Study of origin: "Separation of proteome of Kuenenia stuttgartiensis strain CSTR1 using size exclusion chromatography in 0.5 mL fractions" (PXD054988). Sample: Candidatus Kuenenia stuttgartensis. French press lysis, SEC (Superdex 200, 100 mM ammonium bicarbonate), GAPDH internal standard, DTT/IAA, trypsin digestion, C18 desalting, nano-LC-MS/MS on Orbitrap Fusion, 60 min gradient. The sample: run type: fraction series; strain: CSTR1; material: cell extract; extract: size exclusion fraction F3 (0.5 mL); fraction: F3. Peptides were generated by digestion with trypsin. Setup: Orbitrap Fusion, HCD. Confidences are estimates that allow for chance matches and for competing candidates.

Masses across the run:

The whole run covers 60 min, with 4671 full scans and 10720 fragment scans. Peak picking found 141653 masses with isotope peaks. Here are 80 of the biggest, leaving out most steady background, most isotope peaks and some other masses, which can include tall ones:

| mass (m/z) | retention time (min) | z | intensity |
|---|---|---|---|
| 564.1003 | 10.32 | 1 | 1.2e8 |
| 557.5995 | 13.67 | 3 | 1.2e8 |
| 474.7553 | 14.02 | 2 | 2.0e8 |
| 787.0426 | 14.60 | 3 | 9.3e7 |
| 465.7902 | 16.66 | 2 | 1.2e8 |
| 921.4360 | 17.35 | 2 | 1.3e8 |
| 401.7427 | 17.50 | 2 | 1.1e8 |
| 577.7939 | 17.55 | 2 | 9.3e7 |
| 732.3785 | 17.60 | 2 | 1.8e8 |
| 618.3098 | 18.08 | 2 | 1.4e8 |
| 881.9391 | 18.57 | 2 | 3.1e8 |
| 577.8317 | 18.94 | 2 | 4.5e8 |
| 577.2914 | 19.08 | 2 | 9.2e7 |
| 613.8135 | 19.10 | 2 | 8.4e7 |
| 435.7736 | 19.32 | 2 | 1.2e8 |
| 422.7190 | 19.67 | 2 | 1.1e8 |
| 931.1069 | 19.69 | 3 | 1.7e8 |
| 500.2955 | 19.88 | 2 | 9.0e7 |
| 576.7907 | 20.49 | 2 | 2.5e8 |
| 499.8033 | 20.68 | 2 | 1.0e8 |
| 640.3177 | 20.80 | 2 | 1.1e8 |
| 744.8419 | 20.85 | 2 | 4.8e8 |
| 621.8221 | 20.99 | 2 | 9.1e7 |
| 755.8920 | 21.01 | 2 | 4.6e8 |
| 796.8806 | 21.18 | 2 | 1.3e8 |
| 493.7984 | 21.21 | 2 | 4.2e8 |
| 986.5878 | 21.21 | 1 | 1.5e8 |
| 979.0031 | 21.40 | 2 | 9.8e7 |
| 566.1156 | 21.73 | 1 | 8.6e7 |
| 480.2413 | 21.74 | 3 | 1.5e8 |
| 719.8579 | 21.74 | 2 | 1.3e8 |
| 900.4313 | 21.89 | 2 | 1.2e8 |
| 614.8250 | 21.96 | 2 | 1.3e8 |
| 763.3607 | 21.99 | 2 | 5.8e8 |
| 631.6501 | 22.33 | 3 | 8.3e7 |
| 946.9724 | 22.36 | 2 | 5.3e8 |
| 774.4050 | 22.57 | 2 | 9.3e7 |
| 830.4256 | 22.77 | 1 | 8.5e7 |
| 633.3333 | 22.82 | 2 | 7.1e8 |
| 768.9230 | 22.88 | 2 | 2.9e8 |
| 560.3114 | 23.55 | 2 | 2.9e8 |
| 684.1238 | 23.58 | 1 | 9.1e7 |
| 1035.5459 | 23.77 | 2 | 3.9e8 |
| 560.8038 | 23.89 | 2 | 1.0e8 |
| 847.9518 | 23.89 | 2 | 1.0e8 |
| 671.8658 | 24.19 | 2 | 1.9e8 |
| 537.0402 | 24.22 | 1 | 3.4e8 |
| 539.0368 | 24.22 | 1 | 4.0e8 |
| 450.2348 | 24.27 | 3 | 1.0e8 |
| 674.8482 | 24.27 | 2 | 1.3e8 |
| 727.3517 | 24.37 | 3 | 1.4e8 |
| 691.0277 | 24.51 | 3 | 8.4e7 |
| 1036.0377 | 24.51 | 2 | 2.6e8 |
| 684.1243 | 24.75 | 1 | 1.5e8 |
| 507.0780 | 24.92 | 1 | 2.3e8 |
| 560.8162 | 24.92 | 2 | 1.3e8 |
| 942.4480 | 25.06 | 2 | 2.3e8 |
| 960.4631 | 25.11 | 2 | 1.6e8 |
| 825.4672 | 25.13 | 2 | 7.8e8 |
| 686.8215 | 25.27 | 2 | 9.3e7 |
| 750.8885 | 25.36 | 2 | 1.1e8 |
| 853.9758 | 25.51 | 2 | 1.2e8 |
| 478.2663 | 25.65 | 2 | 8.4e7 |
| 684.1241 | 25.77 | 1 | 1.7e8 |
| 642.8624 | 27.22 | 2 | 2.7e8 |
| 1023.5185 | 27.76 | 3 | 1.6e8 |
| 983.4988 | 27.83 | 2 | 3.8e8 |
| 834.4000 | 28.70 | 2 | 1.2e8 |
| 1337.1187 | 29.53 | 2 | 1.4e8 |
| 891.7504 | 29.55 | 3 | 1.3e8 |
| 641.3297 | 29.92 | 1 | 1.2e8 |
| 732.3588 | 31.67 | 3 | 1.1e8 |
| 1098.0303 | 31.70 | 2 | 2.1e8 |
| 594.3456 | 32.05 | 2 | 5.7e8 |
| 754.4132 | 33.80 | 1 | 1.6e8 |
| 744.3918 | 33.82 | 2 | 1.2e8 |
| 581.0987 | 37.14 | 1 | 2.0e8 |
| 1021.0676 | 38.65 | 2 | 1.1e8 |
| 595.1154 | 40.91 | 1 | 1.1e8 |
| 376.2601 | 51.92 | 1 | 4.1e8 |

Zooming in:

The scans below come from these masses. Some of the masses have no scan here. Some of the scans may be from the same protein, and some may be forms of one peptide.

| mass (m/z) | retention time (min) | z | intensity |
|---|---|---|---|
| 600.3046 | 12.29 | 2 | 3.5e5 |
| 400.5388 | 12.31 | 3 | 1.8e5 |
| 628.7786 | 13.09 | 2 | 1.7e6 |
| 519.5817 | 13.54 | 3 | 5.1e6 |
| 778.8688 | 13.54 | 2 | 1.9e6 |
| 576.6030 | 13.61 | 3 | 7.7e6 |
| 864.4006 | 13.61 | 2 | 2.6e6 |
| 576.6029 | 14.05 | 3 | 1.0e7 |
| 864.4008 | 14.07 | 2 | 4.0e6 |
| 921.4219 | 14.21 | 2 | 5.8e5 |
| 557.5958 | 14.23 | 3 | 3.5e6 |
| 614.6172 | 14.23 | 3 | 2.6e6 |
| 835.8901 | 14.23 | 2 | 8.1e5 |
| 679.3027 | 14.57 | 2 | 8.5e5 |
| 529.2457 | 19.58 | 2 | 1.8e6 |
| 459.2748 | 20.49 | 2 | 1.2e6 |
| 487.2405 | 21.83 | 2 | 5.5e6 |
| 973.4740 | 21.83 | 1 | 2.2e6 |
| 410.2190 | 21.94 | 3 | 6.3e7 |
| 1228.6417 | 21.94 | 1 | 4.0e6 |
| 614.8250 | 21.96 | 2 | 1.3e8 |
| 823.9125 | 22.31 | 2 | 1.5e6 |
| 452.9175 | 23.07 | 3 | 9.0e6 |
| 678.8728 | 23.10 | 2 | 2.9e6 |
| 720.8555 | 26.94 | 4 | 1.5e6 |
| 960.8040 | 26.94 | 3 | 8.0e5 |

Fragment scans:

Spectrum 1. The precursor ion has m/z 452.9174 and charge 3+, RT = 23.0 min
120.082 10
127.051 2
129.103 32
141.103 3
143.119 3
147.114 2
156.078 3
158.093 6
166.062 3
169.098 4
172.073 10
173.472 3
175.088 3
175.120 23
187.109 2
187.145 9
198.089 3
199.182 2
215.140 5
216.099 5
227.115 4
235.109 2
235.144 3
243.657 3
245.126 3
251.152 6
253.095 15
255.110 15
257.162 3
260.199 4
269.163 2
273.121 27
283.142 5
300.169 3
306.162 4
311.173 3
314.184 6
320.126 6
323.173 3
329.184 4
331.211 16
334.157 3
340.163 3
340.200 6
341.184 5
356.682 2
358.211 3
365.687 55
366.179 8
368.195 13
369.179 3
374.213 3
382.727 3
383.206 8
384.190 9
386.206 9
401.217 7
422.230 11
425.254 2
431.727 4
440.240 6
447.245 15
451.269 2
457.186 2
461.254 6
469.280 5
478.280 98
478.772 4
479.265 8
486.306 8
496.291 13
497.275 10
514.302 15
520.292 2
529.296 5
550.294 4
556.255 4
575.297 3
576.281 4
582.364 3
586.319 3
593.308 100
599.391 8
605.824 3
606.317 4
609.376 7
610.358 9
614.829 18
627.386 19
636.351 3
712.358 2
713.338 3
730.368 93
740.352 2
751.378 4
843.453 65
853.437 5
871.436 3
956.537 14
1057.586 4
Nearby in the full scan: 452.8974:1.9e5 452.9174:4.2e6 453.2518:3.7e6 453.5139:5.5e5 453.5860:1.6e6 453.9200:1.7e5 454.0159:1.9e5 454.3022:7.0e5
Fragment ions:
593.308 → y5+
478.280 → y4+
730.368 → y6+
843.453 → y7+
365.687 → y6++
273.121 → int. GNT
175.120 → y1+
627.386 → b6+
614.829 → y11++
331.211 → y3+
255.110 → int. GNT-H2O
253.095 → int. HD
447.245 → precursor-NH3+++
514.302 → b5+
956.537 → y8+
496.291 → b5-H2O+
422.230 → y7++
497.275 → b5-NH3+
172.073 → int. GN
120.082 → imm(F)
187.145 → int. TI-CO
384.190 → b4-NH3+
386.206 → int. GNTI
610.358 → b6-NH3+
599.391 → a6+
486.306 → a5+
479.265 → int. IIHD
366.179 → int. IHD
383.206 → b4-H2O+
401.217 → b4+
609.376 → b6-H2O+
461.254 → y4-NH3+
314.184 → y3-NH3+
320.126 → int. DFG
440.240 → b8++
251.152 → int. IH
158.093 → y1-NH3+
529.296 → y9++
215.140 → int. TI
216.099 → int. NT
283.142 → b3-NH3+
431.727 → b8-NH3++
1057.586 → y9+
478.772 → y8++
576.281 → y5-NH3+
169.098 → b2-NH3+
329.184 → int. NTI
606.317 → y11-NH3++
713.338 → y6-NH3+
382.727 → b7++
311.173 → int. NTI-H2O
605.824 → y11-H2O++
374.213 → b7-NH3++
575.297 → y5-H2O+
300.169 → b3+
586.319 → y10++
257.162 → y2-NH3+
198.089 → int. NT-H2O
356.682 → y6-H2O++
520.292 → y9-H2O++
712.358 → y6-H2O+
457.186 → int. HDFG
Putative peptide: KGNTIIHDFGVR
Est. probability: 0.99
From: Cation-specific pore-forming outer membrane protein (OMP) (KsCSTR_06200, A0A6G7GL03, Kuenenia stuttgartiensis)

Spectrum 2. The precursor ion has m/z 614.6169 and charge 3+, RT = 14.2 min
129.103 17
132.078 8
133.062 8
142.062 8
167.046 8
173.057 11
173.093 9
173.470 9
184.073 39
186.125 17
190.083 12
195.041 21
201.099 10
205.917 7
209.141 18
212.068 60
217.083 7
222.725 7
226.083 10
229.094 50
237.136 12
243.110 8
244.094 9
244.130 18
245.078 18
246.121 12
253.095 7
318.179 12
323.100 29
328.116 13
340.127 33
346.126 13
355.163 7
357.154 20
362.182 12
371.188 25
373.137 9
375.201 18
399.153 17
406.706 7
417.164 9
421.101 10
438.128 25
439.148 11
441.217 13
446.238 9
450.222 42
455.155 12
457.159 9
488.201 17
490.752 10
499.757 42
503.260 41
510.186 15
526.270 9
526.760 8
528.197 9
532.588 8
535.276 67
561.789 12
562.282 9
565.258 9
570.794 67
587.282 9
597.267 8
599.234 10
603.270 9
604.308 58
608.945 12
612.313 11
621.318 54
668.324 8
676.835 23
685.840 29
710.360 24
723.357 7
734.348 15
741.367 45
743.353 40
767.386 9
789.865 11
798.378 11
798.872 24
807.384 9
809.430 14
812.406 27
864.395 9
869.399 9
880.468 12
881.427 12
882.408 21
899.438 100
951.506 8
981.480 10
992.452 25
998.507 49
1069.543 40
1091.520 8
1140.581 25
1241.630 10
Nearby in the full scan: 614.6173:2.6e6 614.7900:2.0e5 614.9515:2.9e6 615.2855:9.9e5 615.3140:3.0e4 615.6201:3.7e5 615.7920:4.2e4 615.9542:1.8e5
Fragment ions:
899.438 → y10+
570.794 → y13++
535.276 → y12++
212.068 → b2-NH3+
604.308 → y7+
621.318 → y14++
229.094 → b2+
998.507 → y11+
741.367 → y8+
450.222 → y10++
499.757 → y11++
503.260 → y6+
743.353 → y16++
1069.543 → y12+
340.127 → b3-NH3+
685.840 → y15++
812.406 → y9+
1140.581 → y13+
371.188 → y8++
798.872 → y17-NH3++
676.835 → y15-H2O++
882.408 → y10-NH3+
357.154 → b3+
245.078 → int. DE
244.130 → int. TAA
375.201 → y4+
186.125 → int. GK
734.348 → y16-H2O++
441.217 → y10-H2O++
328.116 → int. DET-H2O
346.126 → int. DET
561.789 → y13-H2O++
608.945 → precursor-NH3+++
318.179 → y3+
190.083 → y2+
362.182 → y8-H2O++
455.155 → b4-NH3+
881.427 → y10-H2O+
173.057 → y2-NH3+
798.378 → y17-H2O++
612.313 → y14-H2O++
1241.630 → y14+
490.752 → y11-H2O++
201.099 → a2+
981.480 → y11-NH3+
526.270 → y12-H2O++
807.384 → y17++
173.093 → int. TA
373.137 → int. QDE
244.094 → int. QD
587.282 → y7-NH3+
417.164 → int. DETA
562.282 → y13-NH3++
446.238 → y5+
243.110 → int. NQ
526.760 → y12-NH3++
133.062 → y1+
723.357 → y8-H2O+
217.083 → int. DE-CO
406.706 → y9++
Putative peptide: NNQDETAAVSAHTGAGKGN
Est. probability: 0.99
From: Cation-specific pore-forming outer membrane protein (OMP) (KsCSTR_06200, A0A6G7GL03, Kuenenia stuttgartiensis)

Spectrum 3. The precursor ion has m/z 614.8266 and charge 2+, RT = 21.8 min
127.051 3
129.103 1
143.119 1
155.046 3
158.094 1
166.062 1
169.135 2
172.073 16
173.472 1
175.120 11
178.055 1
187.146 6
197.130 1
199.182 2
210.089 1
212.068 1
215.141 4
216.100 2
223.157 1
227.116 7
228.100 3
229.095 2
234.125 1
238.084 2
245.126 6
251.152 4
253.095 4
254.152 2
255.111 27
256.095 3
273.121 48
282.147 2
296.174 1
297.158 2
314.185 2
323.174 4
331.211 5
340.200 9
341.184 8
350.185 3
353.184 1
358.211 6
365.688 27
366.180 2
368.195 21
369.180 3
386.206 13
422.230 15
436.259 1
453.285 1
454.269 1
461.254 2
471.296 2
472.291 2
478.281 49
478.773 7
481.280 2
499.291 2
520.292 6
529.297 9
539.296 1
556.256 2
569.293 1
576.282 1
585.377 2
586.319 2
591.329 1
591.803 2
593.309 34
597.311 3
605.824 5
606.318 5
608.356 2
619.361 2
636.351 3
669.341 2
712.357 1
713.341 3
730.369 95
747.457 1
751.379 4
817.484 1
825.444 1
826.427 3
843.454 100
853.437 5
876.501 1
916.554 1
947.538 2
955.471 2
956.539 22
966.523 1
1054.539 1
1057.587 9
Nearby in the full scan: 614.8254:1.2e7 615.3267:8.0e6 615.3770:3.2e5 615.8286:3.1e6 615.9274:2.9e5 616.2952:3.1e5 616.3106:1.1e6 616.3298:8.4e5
Compared with scan 1, this peptide measures about 128.09 Da lighter. Shared peaks include scan 1's y6++, y7+, y7++, y8+, y8++, y9+, y9++ and y10++. Moved by the same mass: scan 1's b3+ to 172.073 (b2+ here), b4+ to 273.121 (b3+ here), b5+ to 386.206 (b4+ here), b6+ to 499.291 (b5+ here).
Fragment ions:
843.454 → y7+
730.369 → y6+
478.281 → y4+
273.121 → b3+
593.309 → y5+
365.688 → y6++
255.111 → b3-H2O+
956.539 → y8+
368.195 → b4-H2O+
172.073 → b2+
422.230 → y7++
386.206 → b4+
175.120 → y1+
529.297 → y9++
1057.587 → y9+
478.773 → y8++
187.146 → int. TI-CO
358.211 → a4+
245.126 → a3+
520.292 → y9-H2O++
606.318 → precursor-NH3++
605.824 → precursor-H2O++
331.211 → y3+
215.141 → int. TI
751.379 → b7+
251.152 → int. IH
253.095 → int. HD
155.046 → b2-NH3+
713.341 → y6-NH3+
636.351 → b6+
369.180 → b4-NH3+
256.095 → b3-NH3+
826.427 → y7-NH3+
481.280 → b5-H2O+
586.319 → y10++
461.254 → y4-NH3+
366.180 → int. IHD
499.291 → b5+
608.356 → a6+
471.296 → a5+
297.158 → y5++
314.185 → y3-NH3+
955.471 → b9+
216.100 → int. NT
158.094 → y1-NH3+
576.282 → y5-NH3+
197.130 → int. TI-H2O
712.357 → y6-H2O+
1054.539 → b10+
223.157 → int. IH-CO
825.444 → y7-H2O+
Putative peptide: GNTIIHDFGVR
Est. probability: 0.99
From: Cation-specific pore-forming outer membrane protein (OMP) (KsCSTR_06200, A0A6G7GL03, Kuenenia stuttgartiensis)

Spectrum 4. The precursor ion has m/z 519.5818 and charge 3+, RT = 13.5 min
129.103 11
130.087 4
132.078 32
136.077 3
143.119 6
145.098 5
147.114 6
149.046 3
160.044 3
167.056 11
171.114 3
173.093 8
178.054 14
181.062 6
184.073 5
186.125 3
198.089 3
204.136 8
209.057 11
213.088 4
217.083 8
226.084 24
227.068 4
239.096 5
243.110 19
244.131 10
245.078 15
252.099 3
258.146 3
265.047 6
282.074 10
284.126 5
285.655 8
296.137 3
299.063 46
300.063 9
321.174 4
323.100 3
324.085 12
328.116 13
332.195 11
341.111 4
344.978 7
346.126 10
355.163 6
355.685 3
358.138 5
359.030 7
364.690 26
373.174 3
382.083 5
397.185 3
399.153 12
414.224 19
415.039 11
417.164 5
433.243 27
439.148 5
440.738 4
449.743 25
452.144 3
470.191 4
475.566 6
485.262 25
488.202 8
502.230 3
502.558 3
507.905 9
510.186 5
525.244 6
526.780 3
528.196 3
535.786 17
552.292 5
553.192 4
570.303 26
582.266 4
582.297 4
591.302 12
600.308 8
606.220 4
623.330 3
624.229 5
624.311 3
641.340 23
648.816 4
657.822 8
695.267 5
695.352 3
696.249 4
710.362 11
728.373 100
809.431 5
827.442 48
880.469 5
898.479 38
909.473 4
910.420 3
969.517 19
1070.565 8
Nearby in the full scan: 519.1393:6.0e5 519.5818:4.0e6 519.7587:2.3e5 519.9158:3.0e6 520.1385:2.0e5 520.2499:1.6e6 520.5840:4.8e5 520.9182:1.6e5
Fragment ions:
728.373 → y8+
827.442 → y9+
898.479 → y10+
433.243 → y5+
570.303 → y6+
364.690 → y8++
449.743 → y10++
485.262 → y11++
226.084 → b2-NH3+
641.340 → y7+
414.224 → y9++
969.517 → y11+
243.110 → b2+
535.786 → y12++
245.078 → int. DE
328.116 → int. DET-H2O
591.302 → y13-H2O++
129.103 → y1-H2O+
332.195 → y4+
710.362 → y8-H2O+
346.126 → int. DET
244.131 → int. TAA
285.655 → y6++
204.136 → y2+
217.083 → int. DE-CO
657.822 → y14++
1070.565 → y12+
173.093 → int. TA
600.308 → y13++
147.114 → y1+
143.119 → int. AV-CO
552.292 → y6-H2O+
417.164 → int. DETA
809.431 → y9-H2O+
358.138 → b3+
880.469 → y10-H2O+
145.098 → int. TA-CO
321.174 → y7++
341.111 → b3-NH3+
130.087 → y1-NH3+
440.738 → y10-H2O++
227.068 → int. DE-H2O
648.816 → y14-H2O++
355.685 → y8-H2O++
397.185 → int. SAHT
526.780 → y12-H2O++
258.146 → y3-NH3+
373.174 → int. ETAA
296.137 → int. SAH
171.114 → int. AV
623.330 → y7-H2O+
186.125 → y2-H2O+
624.311 → y7-NH3+
Putative peptide: NQDETAAVSAHTGAGK
Est. probability: 0.99
From: Cation-specific pore-forming outer membrane protein (OMP) (KsCSTR_06200, A0A6G7GL03, Kuenenia stuttgartiensis)

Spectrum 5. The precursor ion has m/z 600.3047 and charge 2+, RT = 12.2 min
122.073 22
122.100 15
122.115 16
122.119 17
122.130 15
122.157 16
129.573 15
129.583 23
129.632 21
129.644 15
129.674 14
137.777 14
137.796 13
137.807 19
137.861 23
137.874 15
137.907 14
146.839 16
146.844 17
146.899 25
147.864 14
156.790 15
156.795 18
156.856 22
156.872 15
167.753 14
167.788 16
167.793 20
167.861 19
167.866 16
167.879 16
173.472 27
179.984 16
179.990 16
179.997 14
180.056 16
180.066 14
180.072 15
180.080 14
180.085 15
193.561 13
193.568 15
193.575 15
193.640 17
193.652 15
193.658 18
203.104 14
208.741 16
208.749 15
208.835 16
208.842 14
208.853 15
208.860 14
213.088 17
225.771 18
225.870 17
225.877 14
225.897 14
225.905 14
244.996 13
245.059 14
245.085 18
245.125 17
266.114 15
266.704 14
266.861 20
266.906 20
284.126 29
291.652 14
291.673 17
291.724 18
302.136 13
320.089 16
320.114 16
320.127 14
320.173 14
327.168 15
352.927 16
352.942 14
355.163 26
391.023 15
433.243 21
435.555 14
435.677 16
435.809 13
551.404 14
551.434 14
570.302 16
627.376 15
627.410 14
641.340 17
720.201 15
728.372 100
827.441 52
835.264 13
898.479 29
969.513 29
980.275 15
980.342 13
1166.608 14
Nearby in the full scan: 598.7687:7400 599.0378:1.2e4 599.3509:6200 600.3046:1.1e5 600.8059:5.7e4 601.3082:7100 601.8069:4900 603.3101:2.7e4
Against scan 4, this peptide measures about 357.13 Da lighter. Shared peaks include scan 4's y5+, y6+, y7+, y8+, y9+, y10+ and y11+.
Fragment ions:
728.372 → y8+
827.441 → y9+
969.513 → y11+
284.126 → b3-H2O+
898.479 → y10+
355.163 → b4-H2O+
433.243 → y5+
213.088 → b2-H2O+
641.340 → y7+
570.302 → y6+
203.104 → a2+
302.136 → b3+
Putative peptide: ETAAVSAHTGAGK
Est. probability: 0.99
From: Cation-specific pore-forming outer membrane protein (OMP) (KsCSTR_06200, A0A6G7GL03, Kuenenia stuttgartiensis)

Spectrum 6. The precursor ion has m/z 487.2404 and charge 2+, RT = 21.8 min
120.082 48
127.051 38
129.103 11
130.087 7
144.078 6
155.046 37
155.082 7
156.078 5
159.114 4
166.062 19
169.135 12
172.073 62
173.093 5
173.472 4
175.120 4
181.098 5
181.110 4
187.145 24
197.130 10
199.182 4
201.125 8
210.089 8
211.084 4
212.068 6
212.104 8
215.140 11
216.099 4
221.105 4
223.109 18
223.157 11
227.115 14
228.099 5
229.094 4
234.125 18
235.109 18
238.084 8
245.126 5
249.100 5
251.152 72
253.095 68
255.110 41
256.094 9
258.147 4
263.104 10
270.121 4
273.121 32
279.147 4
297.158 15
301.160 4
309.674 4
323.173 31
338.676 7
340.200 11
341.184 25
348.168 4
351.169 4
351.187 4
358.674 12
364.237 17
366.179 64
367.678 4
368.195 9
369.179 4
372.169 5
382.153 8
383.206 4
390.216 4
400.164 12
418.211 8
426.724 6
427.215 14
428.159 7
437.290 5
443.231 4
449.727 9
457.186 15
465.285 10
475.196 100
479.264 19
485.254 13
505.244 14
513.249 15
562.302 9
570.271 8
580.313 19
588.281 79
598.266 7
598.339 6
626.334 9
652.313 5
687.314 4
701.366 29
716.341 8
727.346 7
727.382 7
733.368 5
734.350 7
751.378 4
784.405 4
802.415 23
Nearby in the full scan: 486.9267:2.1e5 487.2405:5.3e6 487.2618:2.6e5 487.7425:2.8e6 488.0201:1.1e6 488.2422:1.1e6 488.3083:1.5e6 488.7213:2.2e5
Compared with scan 3, this peptide measures about 255.17 Da lighter. Shared peaks include that scan's b2+, b3+ and b7+. Moved by the same mass, divided by the ion's charge: that scan's y4+ to 223.109 (y2+ here), y6+ to 475.196 (y4+ here), y7+ to 588.281 (y5+ here), y8+ to 701.366 (y6+ here), y8++ to 351.187 (y6++ here).
Fragment ions:
475.196 → y4+
588.281 → y5+
366.179 → int. IHD
172.073 → b2+
120.082 → imm(F)
255.110 → b3-H2O+
155.046 → b2-NH3+
273.121 → b3+
701.366 → y6+
802.415 → y7+
479.264 → int. IIHD
223.109 → y2+
364.237 → int. IIH
513.249 → int. IHDF
457.186 → y4-H2O+
400.164 → int. HDF
465.285 → int. TIIH
368.195 → b4-H2O+
256.094 → b3-NH3+
449.727 → b8++
570.271 → y5-H2O+
734.350 → b7-NH3+
144.078 → a2+
245.126 → a3+
733.368 → b7-H2O+
751.378 → b7+
369.179 → b4-NH3+
784.405 → y7-H2O+
367.678 → b7-NH3++
229.094 → y4-H2O++
309.674 → b6-H2O++
351.187 → y6++
Putative peptide: GNTIIHDFG
Est. probability: 0.99
From: Cation-specific pore-forming outer membrane protein (OMP) (KsCSTR_06200, A0A6G7GL03, Kuenenia stuttgartiensis)

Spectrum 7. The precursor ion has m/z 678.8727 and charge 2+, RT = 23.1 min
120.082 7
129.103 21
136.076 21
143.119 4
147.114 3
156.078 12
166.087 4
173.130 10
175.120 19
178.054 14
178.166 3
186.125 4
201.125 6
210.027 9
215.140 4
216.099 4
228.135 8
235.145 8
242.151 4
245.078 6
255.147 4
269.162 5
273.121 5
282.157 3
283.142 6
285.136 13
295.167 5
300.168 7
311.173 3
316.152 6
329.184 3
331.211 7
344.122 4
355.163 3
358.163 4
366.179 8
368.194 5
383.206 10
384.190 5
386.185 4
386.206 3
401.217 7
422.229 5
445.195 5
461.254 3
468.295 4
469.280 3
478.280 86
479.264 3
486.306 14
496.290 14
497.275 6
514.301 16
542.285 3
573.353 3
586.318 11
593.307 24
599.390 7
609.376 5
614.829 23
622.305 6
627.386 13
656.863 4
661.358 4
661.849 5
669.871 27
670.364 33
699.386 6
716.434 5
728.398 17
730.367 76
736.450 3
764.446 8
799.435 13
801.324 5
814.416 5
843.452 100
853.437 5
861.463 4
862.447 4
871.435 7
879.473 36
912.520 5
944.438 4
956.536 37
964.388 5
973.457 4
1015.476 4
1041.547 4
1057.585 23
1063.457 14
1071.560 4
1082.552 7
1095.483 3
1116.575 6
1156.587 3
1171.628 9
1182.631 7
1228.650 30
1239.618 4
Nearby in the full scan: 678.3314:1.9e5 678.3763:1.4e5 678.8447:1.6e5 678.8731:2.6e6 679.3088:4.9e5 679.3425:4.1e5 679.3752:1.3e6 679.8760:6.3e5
The same neutral mass as scan 1, in a different charge state and at about the same time. Shared peaks include that scan's y5+, y6+, y7+, y7++, y8+, y9+, y10++ and y11++.
Fragment ions:
843.452 → y7+
478.280 → y4+
730.367 → y6+
956.536 → y8+
879.473 → b8+
670.364 → precursor-NH3++
1228.650 → y11+
669.871 → precursor-H2O++
593.307 → y5+
1057.585 → y9+
614.829 → y11++
175.120 → y1+
514.301 → b5+
496.290 → b5-H2O+
486.306 → a5+
627.386 → b6+
586.318 → y10++
383.206 → b4-H2O+
1171.628 → y10+
366.179 → int. IHD
764.446 → b7+
300.168 → b3+
599.390 → a6+
331.211 → y3+
401.217 → b4+
1182.631 → b11+
120.082 → imm(F)
283.142 → b3-NH3+
497.275 → b5-NH3+
609.376 → b6-H2O+
273.121 → int. GNT
384.190 → b4-NH3+
422.229 → y7++
186.125 → b2+
215.140 → int. TI
861.463 → b8-H2O+
216.099 → int. NT
862.447 → b8-NH3+
736.450 → a7+
479.264 → int. IIHD
542.285 → b10++
386.206 → int. GNTI
461.254 → y4-NH3+
282.157 → b3-H2O+
311.173 → int. NTI-H2O
329.184 → int. NTI
Putative peptide: KGNTIIHDFGVR
Est. probability: 0.99
From: Cation-specific pore-forming outer membrane protein (OMP) (KsCSTR_06200, A0A6G7GL03, Kuenenia stuttgartiensis)

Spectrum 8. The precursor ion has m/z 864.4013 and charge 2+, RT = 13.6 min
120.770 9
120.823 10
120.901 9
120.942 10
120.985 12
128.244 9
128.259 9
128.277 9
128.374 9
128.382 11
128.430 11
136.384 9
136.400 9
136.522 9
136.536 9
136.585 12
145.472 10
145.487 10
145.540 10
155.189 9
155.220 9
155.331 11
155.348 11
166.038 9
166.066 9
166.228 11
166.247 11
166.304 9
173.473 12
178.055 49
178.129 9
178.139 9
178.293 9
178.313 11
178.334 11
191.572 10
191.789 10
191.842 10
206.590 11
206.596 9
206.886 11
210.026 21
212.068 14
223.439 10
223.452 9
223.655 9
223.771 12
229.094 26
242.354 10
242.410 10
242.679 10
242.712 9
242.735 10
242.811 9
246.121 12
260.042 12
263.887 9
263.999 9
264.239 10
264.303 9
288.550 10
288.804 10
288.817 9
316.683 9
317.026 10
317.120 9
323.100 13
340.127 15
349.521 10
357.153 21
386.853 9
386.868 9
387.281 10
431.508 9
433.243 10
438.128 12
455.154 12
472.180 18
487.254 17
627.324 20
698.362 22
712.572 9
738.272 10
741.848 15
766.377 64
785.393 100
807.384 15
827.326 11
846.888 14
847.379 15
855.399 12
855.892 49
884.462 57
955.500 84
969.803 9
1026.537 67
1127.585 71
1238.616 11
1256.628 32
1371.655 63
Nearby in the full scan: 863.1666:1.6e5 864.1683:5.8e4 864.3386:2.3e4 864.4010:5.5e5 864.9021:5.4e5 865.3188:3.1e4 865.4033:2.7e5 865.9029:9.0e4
Relative to scan 2, this peptide measures about 114.04 Da lighter. The peaks in common include scan 2's b2+ and b3+. Moved by the same mass: that scan's y8+ to 627.324 (y6+ here), y9+ to 698.362 (y7+ here), y10+ to 785.393 (y8+ here), y11+ to 884.462 (y9+ here), y12+ to 955.500 (y10+ here).
Fragment ions:
785.393 → y8+
955.500 → y10+
1127.585 → y12+
1026.537 → y11+
1371.655 → y14+
884.462 → y9+
855.892 → precursor-NH3++
1256.628 → y13+
229.094 → b2+
698.362 → y7+
357.153 → b3+
627.324 → y6+
472.180 → b4+
741.848 → y15-NH3++
807.384 → y16++
340.127 → b3-NH3+
212.068 → b2-NH3+
855.399 → precursor-H2O++
455.154 → b4-NH3+
827.326 → b8-NH3+
1238.616 → y13-H2O+
433.243 → y5+
Putative peptide: NNQDETAAVSAH[Carbamidomethyl]TGAGK
Est. probability: 0.90
From: Cation-specific pore-forming outer membrane protein (OMP) (KsCSTR_06200, A0A6G7GL03, Kuenenia stuttgartiensis)

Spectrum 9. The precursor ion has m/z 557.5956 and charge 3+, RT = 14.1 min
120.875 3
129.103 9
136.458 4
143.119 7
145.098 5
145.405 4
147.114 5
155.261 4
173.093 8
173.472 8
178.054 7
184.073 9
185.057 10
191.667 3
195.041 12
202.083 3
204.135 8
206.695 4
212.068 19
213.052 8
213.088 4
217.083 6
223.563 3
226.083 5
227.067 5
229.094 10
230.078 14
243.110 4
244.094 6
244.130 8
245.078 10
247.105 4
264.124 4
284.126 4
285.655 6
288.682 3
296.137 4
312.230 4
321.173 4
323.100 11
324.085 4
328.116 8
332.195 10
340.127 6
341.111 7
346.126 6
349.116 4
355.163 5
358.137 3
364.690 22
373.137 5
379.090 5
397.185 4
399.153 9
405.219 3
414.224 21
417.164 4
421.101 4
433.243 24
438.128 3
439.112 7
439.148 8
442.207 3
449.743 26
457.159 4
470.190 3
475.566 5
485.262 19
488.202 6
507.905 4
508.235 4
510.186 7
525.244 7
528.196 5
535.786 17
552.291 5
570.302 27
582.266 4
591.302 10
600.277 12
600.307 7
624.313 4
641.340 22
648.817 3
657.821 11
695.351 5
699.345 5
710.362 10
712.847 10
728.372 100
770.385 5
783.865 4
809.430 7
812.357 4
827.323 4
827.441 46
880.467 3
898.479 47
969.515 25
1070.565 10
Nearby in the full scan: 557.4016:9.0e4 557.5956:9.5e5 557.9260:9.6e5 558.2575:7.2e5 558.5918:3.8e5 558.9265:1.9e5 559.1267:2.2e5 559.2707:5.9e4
Compared with scan 8, this peptide measures about 57.02 Da lighter. Recurring here: scan 8's b2+ and y5+. Moved by the same mass: that scan's y6+ to 570.302, y7+ to 641.340, y8+ to 728.372, y9+ to 827.441, y10+ to 898.479.
Fragment ions:
728.372 → y8+
898.479 → y10+
827.441 → y9+
570.302 → y6+
449.743 → y10++
969.515 → y11+
433.243 → y5+
364.690 → y8++
641.340 → y7+
414.224 → y9++
212.068 → b2-NH3+
485.262 → y11++
535.786 → y12++
657.821 → y14++
245.078 → int. DE
591.302 → y13-H2O++
229.094 → b2+
332.195 → y4+
1070.565 → y12+
710.362 → y8-H2O+
712.847 → y15-H2O++
129.103 → y1-H2O+
204.135 → y2+
244.130 → int. TAA
328.116 → int. DET-H2O
173.093 → int. TA
600.307 → y13++
809.430 → y9-H2O+
346.126 → int. DET
285.655 → y6++
340.127 → b3-NH3+
217.083 → int. DE-CO
244.094 → int. QD
147.114 → y1+
552.291 → y6-H2O+
227.067 → int. DE-H2O
373.137 → int. QDE
145.098 → int. TA-CO
296.137 → int. SAH
397.185 → int. SAHT
243.110 → int. NQ
827.323 → b8-NH3+
624.313 → y7-NH3+
417.164 → int. DETA
321.173 → y7++
358.137 → int. NQD
405.219 → y9-H2O++
880.467 → y10-H2O+
648.817 → y14-H2O++
Putative peptide: NNQDETAAVSAHTGAGK
Est. probability: 0.99
From: Cation-specific pore-forming outer membrane protein (OMP) (KsCSTR_06200, A0A6G7GL03, Kuenenia stuttgartiensis)

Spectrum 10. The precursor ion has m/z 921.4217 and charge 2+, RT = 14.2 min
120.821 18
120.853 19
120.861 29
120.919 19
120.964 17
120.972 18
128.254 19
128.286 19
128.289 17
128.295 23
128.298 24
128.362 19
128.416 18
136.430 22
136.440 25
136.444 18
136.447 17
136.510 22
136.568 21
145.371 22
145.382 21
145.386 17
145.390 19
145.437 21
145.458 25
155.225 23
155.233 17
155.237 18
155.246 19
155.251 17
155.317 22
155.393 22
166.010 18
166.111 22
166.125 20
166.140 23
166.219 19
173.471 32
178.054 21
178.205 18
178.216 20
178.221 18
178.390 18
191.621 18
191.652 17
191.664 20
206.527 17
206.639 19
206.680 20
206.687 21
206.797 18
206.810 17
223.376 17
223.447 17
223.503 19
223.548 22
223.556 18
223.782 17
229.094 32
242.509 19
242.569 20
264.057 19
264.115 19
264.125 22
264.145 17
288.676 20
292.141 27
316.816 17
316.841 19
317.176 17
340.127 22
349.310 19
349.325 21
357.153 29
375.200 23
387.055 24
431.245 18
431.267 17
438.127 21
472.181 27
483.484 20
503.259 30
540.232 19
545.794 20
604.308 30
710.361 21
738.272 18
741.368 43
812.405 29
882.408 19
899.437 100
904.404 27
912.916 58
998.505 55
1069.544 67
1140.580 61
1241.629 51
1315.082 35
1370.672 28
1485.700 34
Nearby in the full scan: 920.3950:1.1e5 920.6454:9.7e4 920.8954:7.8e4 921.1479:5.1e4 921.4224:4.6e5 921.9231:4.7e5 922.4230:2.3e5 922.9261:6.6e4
Same neutral mass as scan 2, in a different charge state and at about the same time. Recurring here: that scan's y7+, y8+, y9+, y10+, y11+, y12+, y13+ and y14+.
Fragment ions:
899.437 → y10+
1069.544 → y12+
1140.580 → y13+
912.916 → precursor-NH3++
998.505 → y11+
1241.629 → y14+
741.368 → y8+
1485.700 → y16+
229.094 → b2+
503.259 → y6+
604.308 → y7+
812.405 → y9+
357.153 → b3+
1370.672 → y15+
472.181 → b4+
375.200 → y4+
340.127 → b3-NH3+
882.408 → y10-NH3+
Putative peptide: NNQDETAAVSAHTGAGKGN
Est. probability: 0.99
From: Cation-specific pore-forming outer membrane protein (OMP) (KsCSTR_06200, A0A6G7GL03, Kuenenia stuttgartiensis)

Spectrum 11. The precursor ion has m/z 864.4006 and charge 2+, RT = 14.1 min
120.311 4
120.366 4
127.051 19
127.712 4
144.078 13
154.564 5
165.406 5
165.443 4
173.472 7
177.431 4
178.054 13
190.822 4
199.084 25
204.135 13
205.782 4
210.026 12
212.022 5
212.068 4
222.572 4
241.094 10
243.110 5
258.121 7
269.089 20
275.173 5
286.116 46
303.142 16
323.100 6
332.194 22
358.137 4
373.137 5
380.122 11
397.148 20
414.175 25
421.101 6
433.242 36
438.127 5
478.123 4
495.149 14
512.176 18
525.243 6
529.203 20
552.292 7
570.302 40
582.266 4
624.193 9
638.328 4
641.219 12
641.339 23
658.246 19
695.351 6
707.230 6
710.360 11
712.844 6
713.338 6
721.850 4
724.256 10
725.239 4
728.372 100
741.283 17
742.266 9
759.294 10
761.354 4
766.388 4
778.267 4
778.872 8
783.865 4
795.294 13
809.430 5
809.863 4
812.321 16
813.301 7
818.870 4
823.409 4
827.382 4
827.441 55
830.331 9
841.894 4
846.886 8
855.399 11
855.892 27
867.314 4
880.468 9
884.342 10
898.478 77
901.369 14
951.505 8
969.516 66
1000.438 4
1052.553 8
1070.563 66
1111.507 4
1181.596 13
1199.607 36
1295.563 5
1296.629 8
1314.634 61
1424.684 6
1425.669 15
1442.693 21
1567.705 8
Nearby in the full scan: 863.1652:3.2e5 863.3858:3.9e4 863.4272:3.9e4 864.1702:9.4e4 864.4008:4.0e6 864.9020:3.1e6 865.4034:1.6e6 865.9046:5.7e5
Fragment ions:
728.372 → y8+
898.478 → y10+
969.516 → y11+
1070.563 → y12+
1314.634 → y14+
827.441 → y9+
286.116 → b2+
570.302 → y6+
1199.607 → y13+
433.242 → y5+
855.892 → precursor-NH3++
414.175 → b3+
641.339 → y7+
332.194 → y4+
1442.693 → y15+
529.203 → b4+
397.148 → b3-NH3+
269.089 → b2-NH3+
658.246 → b5+
512.176 → b4-NH3+
741.283 → b6-H2O+
812.321 → b7-H2O+
1425.669 → y15-NH3+
901.369 → b8+
144.078 → a1+
1181.596 → y13-H2O+
204.135 → y2+
641.219 → b5-NH3+
710.360 → y8-H2O+
855.399 → precursor-H2O++
759.294 → b6+
884.342 → b8-NH3+
880.468 → y10-H2O+
742.266 → b6-NH3+
830.331 → b7+
1296.629 → y14-H2O+
778.872 → y16++
951.505 → y11-H2O+
1052.553 → y12-H2O+
552.292 → y6-H2O+
258.121 → a2+
813.301 → b7-NH3+
713.338 → y15-NH3++
1424.684 → y15-H2O+
712.844 → y15-H2O++
243.110 → int. NQ
809.430 → y9-H2O+
373.137 → int. QDE
275.173 → y3+
1295.563 → b12+
1000.438 → b9+
358.137 → int. NQD
721.850 → y15++
Putative peptide: [Carbamidomethyl]-NNQDETAAVSAHTGAGK
Est. probability: 0.30
Could also be: anything else (confidence 0.70)
From: Cation-specific pore-forming outer membrane protein (OMP) (KsCSTR_06200, A0A6G7GL03, Kuenenia stuttgartiensis), if the peptide is right

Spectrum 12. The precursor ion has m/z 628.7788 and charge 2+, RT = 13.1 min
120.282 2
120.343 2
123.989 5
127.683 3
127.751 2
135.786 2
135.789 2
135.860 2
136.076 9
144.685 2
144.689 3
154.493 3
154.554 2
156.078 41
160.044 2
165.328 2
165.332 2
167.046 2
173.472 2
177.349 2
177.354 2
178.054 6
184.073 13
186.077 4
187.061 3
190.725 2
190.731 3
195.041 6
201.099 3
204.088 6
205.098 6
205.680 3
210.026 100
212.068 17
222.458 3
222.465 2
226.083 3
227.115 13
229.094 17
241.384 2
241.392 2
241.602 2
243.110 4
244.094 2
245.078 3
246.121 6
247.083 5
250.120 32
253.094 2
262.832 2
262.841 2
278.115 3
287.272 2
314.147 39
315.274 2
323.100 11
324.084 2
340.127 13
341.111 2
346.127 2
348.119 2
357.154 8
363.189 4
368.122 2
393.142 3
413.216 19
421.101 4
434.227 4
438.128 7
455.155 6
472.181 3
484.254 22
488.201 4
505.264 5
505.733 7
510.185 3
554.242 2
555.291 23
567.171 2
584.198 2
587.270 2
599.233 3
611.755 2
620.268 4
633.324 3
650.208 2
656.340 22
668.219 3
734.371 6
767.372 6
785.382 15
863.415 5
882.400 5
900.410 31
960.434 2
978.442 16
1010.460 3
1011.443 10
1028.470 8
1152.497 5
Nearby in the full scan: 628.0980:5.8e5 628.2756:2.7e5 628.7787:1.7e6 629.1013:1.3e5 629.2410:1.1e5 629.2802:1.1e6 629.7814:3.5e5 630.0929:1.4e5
Compared with scan 9, the neutral mass is about 414.22 Da lighter. Recurring here: that scan's b2+. Shifted by that mass: scan 9's y6+ to 156.078 (y1+ here), y7+ to 227.115 (y2+ here), y8+ to 314.147 (y3+ here), y9+ to 413.216 (y4+ here), y10+ to 484.254 (y5+ here).
Fragment ions:
156.078 → y1+
314.147 → y3+
900.410 → y9+
555.291 → y6+
656.340 → y7+
484.254 → y5+
413.216 → y4+
212.068 → b2-NH3+
229.094 → b2+
785.382 → y8+
340.127 → b3-NH3+
227.115 → y2+
1011.443 → y10-NH3+
357.154 → b3+
1028.470 → y10+
505.733 → y10-H2O++
767.372 → y8-H2O+
455.155 → b4-NH3+
882.400 → y9-H2O+
620.268 → precursor-NH3++
243.110 → int. NQ
1010.460 → y10-H2O+
201.099 → a2+
472.181 → b4+
245.078 → int. DE
584.198 → b5-NH3+
346.127 → int. DET
244.094 → int. QD
Putative peptide: NNQDETAAVSAH
Est. probability: 0.99
From: Cation-specific pore-forming outer membrane protein (OMP) (KsCSTR_06200, A0A6G7GL03, Kuenenia stuttgartiensis)

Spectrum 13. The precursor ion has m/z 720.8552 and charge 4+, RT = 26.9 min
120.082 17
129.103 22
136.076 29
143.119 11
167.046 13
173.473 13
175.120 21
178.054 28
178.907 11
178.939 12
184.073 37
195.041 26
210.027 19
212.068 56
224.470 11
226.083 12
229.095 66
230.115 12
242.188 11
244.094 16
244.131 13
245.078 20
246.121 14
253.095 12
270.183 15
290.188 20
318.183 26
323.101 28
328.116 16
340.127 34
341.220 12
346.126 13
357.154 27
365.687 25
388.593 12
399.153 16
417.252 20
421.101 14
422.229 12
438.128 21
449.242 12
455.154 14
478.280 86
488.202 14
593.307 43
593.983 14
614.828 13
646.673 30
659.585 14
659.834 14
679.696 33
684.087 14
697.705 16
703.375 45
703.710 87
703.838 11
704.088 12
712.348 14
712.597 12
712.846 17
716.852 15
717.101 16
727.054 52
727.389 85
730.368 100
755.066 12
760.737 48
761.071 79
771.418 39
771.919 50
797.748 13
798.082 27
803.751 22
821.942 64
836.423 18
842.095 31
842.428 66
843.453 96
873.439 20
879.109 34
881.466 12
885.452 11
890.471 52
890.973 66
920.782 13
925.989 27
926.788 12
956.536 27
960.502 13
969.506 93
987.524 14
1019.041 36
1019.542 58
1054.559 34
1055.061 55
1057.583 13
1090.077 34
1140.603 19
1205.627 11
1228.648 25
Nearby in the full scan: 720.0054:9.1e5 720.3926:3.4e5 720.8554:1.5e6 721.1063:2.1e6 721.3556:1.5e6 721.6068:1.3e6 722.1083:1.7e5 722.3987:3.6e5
Compared with scan 2, the neutral mass is about 1038.56 Da heavier. Shared peaks include that scan's b2+ and b3+. Shifted by that mass, divided by the ion's charge: that scan's y2+ to 1228.648 (y11+ here), y8++ to 890.471 (y17++ here), y9++ to 925.989 (y18++ here), y10++ to 969.506 (y19++ here), y11++ to 1019.041 (y20++ here).
Fragment ions:
730.368 → y6+
843.453 → y7+
969.506 → y19++
703.710 → y21+++ M+1
478.280 → y4+
727.389 → y22+++ M+1
761.071 → y23+++ M+1
890.973 → y17++ M+1
229.095 → b2+
842.428 → y25+++ M+1
821.942 → y16++
1019.542 → y20++ M+1
212.068 → b2-NH3+
1055.061 → y21++ M+1
727.054 → y22+++
890.471 → y17++
771.919 → y15++ M+1
760.737 → y23+++
703.375 → y21+++
593.307 → y5+
771.418 → y15++
1019.041 → y20++
1054.559 → y21++
1090.077 → y22++
340.127 → b3-NH3+
679.696 → y20+++
842.095 → y25+++
646.673 → y19+++
925.989 → y18++
357.154 → b3+
956.536 → y8+
1228.648 → y11+
365.687 → y6++
803.751 → y24+++
175.120 → y1+
245.078 → int. DE
1140.603 → y23++
120.082 → imm(F)
244.094 → int. QD
328.116 → int. DET-H2O
593.983 → y17+++
455.154 → b4-NH3+
614.828 → y11++
346.126 → int. DET
1057.583 → y9+
244.131 → int. TAA
960.502 → y19-H2O++
422.229 → y7++
230.115 → int. TGA
253.095 → int. HD
881.466 → y17-H2O++
Putative peptide: NNQDETAAVSAHTGAGKGNTIIHDFGVR
Est. probability: 0.99
From: Cation-specific pore-forming outer membrane protein (OMP) (KsCSTR_06200, A0A6G7GL03, Kuenenia stuttgartiensis)

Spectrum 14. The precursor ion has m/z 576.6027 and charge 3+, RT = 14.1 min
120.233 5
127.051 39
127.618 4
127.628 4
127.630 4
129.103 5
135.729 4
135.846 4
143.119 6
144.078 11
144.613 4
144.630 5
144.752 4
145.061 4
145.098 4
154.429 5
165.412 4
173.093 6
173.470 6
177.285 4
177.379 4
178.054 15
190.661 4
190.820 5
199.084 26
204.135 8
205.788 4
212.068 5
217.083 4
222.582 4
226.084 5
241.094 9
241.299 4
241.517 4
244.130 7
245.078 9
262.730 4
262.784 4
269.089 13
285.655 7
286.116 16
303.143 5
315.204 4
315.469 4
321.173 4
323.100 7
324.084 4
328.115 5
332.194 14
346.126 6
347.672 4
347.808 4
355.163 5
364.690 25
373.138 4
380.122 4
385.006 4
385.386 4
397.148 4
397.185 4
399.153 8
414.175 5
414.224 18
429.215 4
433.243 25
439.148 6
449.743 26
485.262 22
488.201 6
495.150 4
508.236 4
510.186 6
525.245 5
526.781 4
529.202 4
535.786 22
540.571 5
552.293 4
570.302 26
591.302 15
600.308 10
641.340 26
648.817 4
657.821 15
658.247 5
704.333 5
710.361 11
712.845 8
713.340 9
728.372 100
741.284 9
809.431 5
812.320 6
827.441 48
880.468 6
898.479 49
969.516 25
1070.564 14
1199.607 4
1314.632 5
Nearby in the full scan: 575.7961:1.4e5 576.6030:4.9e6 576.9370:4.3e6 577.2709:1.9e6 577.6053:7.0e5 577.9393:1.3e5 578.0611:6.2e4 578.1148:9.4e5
Relative to scan 9, the neutral mass is about 57.02 Da heavier. The peaks in common include that scan's y10+, y10++, y11+, y11++, y12+, y12++, y13++ and y14++. Shifted by that mass: that scan's b2+ to 286.116.
Fragment ions:
728.372 → y8+
898.479 → y10+
827.441 → y9+
449.743 → y10++
570.302 → y6+
641.340 → y7+
433.243 → y5+
969.516 → y11+
364.690 → y8++
535.786 → y12++
485.262 → y11++
414.224 → y9++
286.116 → b2+
657.821 → y14++
591.302 → y13-H2O++
1070.564 → y12+
332.194 → y4+
269.089 → b2-NH3+
710.361 → y8-H2O+
144.078 → a1+
600.308 → y13++
713.340 → y15-NH3++
741.284 → b6-H2O+
245.078 → int. DE
712.845 → y15-H2O++
204.135 → y2+
285.655 → y6++
244.130 → int. TAA
880.468 → y10-H2O+
173.093 → int. TA
346.126 → int. DET
812.320 → b7-H2O+
129.103 → y1-H2O+
809.431 → y9-H2O+
658.247 → b5+
328.115 → int. DET-H2O
414.175 → b3+
1314.632 → y14+
1199.607 → y13+
552.293 → y6-H2O+
526.781 → y12-H2O++
373.138 → int. QDE
321.173 → y7++
217.083 → int. DE-CO
397.148 → b3-NH3+
397.185 → int. SAHT
145.098 → int. TA-CO
648.817 → y14-H2O++
529.202 → b4+
Putative peptide: [Carbamidomethyl]-NNQDETAAVSAHTGAGK
Est. probability: 0.70
Could also be: anything else (confidence 0.30)
From: Cation-specific pore-forming outer membrane protein (OMP) (KsCSTR_06200, A0A6G7GL03, Kuenenia stuttgartiensis), if the peptide is right

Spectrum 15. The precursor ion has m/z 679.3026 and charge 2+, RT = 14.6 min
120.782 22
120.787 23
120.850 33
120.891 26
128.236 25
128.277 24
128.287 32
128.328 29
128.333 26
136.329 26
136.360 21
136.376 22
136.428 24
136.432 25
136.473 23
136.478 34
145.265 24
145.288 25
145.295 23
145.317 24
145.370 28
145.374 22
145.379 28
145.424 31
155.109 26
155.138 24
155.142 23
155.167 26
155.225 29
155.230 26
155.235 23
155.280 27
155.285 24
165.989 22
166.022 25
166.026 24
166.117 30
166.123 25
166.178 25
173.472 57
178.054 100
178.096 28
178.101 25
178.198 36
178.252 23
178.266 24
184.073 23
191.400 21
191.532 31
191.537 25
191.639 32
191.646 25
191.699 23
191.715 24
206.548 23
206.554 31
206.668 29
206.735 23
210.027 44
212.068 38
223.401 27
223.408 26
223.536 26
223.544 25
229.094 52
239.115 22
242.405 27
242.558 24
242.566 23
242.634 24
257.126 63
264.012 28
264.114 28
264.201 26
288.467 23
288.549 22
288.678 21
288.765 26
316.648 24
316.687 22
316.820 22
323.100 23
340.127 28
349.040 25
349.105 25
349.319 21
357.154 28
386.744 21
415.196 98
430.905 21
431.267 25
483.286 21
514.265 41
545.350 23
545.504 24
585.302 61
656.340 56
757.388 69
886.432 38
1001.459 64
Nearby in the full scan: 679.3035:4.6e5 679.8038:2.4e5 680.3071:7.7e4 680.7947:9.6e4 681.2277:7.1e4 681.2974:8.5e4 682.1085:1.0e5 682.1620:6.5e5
Relative to scan 12, this peptide measures about 101.05 Da heavier. Recurring here: scan 12's b2+ and b3+. Moved by the same mass: scan 12's y1+ to 257.126 (y2+ here), y3+ to 415.196 (y4+ here), y4+ to 514.265 (y5+ here), y5+ to 585.302 (y6+ here), y6+ to 656.340 (y7+ here).
Fragment ions:
415.196 → y4+
757.388 → y8+
1001.459 → y10+
257.126 → y2+
585.302 → y6+
656.340 → y7+
229.094 → b2+
514.265 → y5+
212.068 → b2-NH3+
886.432 → y9+
340.127 → b3-NH3+
357.154 → b3+
239.115 → y2-H2O+
Putative peptide: NNQDETAAVSAHT
Est. probability: 0.99
From: Cation-specific pore-forming outer membrane protein (OMP) (KsCSTR_06200, A0A6G7GL03, Kuenenia stuttgartiensis)

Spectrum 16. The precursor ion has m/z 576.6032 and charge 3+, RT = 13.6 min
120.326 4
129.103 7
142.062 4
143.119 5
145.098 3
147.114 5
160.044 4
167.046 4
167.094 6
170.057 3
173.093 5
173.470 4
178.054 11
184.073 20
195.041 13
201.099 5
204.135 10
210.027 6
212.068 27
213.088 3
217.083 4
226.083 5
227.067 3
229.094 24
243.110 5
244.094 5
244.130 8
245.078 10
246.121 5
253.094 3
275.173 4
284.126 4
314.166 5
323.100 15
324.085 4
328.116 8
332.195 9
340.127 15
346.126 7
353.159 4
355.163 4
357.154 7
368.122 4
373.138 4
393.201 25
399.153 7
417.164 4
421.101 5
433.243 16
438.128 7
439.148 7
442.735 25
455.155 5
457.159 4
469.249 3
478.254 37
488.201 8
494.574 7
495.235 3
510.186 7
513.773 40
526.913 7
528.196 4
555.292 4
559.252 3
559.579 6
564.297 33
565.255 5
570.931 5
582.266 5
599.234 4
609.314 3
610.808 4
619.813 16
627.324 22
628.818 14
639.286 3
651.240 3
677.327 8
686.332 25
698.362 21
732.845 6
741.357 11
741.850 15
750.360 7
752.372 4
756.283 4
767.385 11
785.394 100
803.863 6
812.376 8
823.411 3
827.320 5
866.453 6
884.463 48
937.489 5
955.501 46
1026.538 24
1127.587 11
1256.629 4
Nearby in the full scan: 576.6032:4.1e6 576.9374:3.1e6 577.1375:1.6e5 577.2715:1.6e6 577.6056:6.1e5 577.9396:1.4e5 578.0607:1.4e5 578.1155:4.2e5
The same neutral mass as scan 8, at another charge and at about the same time. Shared peaks include that scan's y6+, y7+, y8+, y9+, y10+, y11+, y12+ and y13+.
Fragment ions:
785.394 → y8+
884.463 → y9+
955.501 → y10+
513.773 → y11++
478.254 → y10++
564.297 → y12++
212.068 → b2-NH3+
393.201 → y8++
686.332 → y14++
442.735 → y9++
1026.538 → y11+
229.094 → b2+
627.324 → y6+
698.362 → y7+
433.243 → y5+
619.813 → y13-H2O++
741.850 → y15-NH3++
340.127 → b3-NH3+
628.818 → y13++
741.357 → y15-H2O++
1127.587 → y12+
767.385 → y8-H2O+
204.135 → y2+
245.078 → int. DE
332.195 → y4+
244.130 → int. TAA
677.327 → y14-H2O++
328.116 → int. DET-H2O
129.103 → y1-H2O+
750.360 → y15++
346.126 → int. DET
357.154 → b3+
866.453 → y9-H2O+
147.114 → y1+
314.166 → y6++
827.320 → b8-NH3+
570.931 → precursor-NH3+++
243.110 → int. NQ
455.155 → b4-NH3+
173.093 → int. TA
937.489 → y10-H2O+
244.094 → int. QD
201.099 → a2+
275.173 → y3+
373.138 → int. QDE
353.159 → int. SAH[Carbamidomethyl]
217.083 → int. DE-CO
417.164 → int. DETA
1256.629 → y13+
555.292 → y12-H2O++
756.283 → b7-NH3+
469.249 → y10-H2O++
609.314 → y6-H2O+
639.286 → b12-H2O++
227.067 → int. DE-H2O
145.098 → int. TA-CO
Putative peptide: NNQDETAAVSAH[Carbamidomethyl]TGAGK
Est. probability: 0.90
From: Cation-specific pore-forming outer membrane protein (OMP) (KsCSTR_06200, A0A6G7GL03, Kuenenia stuttgartiensis)

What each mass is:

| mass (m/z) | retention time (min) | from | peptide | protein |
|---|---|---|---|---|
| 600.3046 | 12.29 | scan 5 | ETAAVSAHTGAGK | Cation-specific pore-forming outer membrane protein (OMP) (A0A6G7GL03) |
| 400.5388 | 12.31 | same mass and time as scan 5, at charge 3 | ETAAVSAHTGAGK | Cation-specific pore-forming outer membrane protein (OMP) (A0A6G7GL03) |
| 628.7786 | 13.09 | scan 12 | NNQDETAAVSAH | Cation-specific pore-forming outer membrane protein (OMP) (A0A6G7GL03) |
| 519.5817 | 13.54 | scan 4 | NQDETAAVSAHTGAGK | Cation-specific pore-forming outer membrane protein (OMP) (A0A6G7GL03) |
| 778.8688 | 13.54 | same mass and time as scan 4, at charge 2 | NQDETAAVSAHTGAGK | Cation-specific pore-forming outer membrane protein (OMP) (A0A6G7GL03) |
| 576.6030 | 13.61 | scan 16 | NNQDETAAVSAH[Carbamidomethyl]TGAGK | Cation-specific pore-forming outer membrane protein (OMP) (A0A6G7GL03) |
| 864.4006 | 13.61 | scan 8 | NNQDETAAVSAH[Carbamidomethyl]TGAGK | Cation-specific pore-forming outer membrane protein (OMP) (A0A6G7GL03) |
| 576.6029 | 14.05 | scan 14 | [Carbamidomethyl]-NNQDETAAVSAHTGAGK (uncertain) | Cation-specific pore-forming outer membrane protein (OMP) (A0A6G7GL03), if the peptide is right |
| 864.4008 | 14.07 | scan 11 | [Carbamidomethyl]-NNQDETAAVSAHTGAGK (only a guess) | Cation-specific pore-forming outer membrane protein (OMP) (A0A6G7GL03), if the peptide is right |
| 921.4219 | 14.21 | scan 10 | NNQDETAAVSAHTGAGKGN | Cation-specific pore-forming outer membrane protein (OMP) (A0A6G7GL03) |
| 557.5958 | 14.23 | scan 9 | NNQDETAAVSAHTGAGK | Cation-specific pore-forming outer membrane protein (OMP) (A0A6G7GL03) |
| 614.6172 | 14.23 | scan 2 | NNQDETAAVSAHTGAGKGN | Cation-specific pore-forming outer membrane protein (OMP) (A0A6G7GL03) |
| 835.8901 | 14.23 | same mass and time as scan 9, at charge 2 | NNQDETAAVSAHTGAGK | Cation-specific pore-forming outer membrane protein (OMP) (A0A6G7GL03) |
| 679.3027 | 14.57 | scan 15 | NNQDETAAVSAHT | Cation-specific pore-forming outer membrane protein (OMP) (A0A6G7GL03) |
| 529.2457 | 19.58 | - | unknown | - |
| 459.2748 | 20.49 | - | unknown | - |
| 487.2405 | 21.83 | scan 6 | GNTIIHDFG | Cation-specific pore-forming outer membrane protein (OMP) (A0A6G7GL03) |
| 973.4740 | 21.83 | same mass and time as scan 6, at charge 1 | GNTIIHDFG | Cation-specific pore-forming outer membrane protein (OMP) (A0A6G7GL03) |
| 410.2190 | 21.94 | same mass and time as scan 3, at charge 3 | GNTIIHDFGVR | Cation-specific pore-forming outer membrane protein (OMP) (A0A6G7GL03) |
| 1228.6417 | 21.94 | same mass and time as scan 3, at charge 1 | GNTIIHDFGVR | Cation-specific pore-forming outer membrane protein (OMP) (A0A6G7GL03) |
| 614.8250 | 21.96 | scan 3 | GNTIIHDFGVR | Cation-specific pore-forming outer membrane protein (OMP) (A0A6G7GL03) |
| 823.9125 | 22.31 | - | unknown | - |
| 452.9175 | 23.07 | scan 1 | KGNTIIHDFGVR | Cation-specific pore-forming outer membrane protein (OMP) (A0A6G7GL03) |
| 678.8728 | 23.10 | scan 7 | KGNTIIHDFGVR | Cation-specific pore-forming outer membrane protein (OMP) (A0A6G7GL03) |
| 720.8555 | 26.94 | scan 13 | NNQDETAAVSAHTGAGKGNTIIHDFGVR | Cation-specific pore-forming outer membrane protein (OMP) (A0A6G7GL03) |
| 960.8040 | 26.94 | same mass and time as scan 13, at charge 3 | NNQDETAAVSAHTGAGKGNTIIHDFGVR | Cation-specific pore-forming outer membrane protein (OMP) (A0A6G7GL03) |

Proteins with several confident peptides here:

- Scans 1, 2, 3, 4, 5, 6, 7, 8, 9, 10, 12, 13, 15 and 16: 10 peptides of Cation-specific pore-forming outer membrane protein (OMP) (KsCSTR_06200, A0A6G7GL03, Kuenenia stuttgartiensis). These scans cover residues 327-354 of its 556 residues. Scans 11 and 14 may belong here too.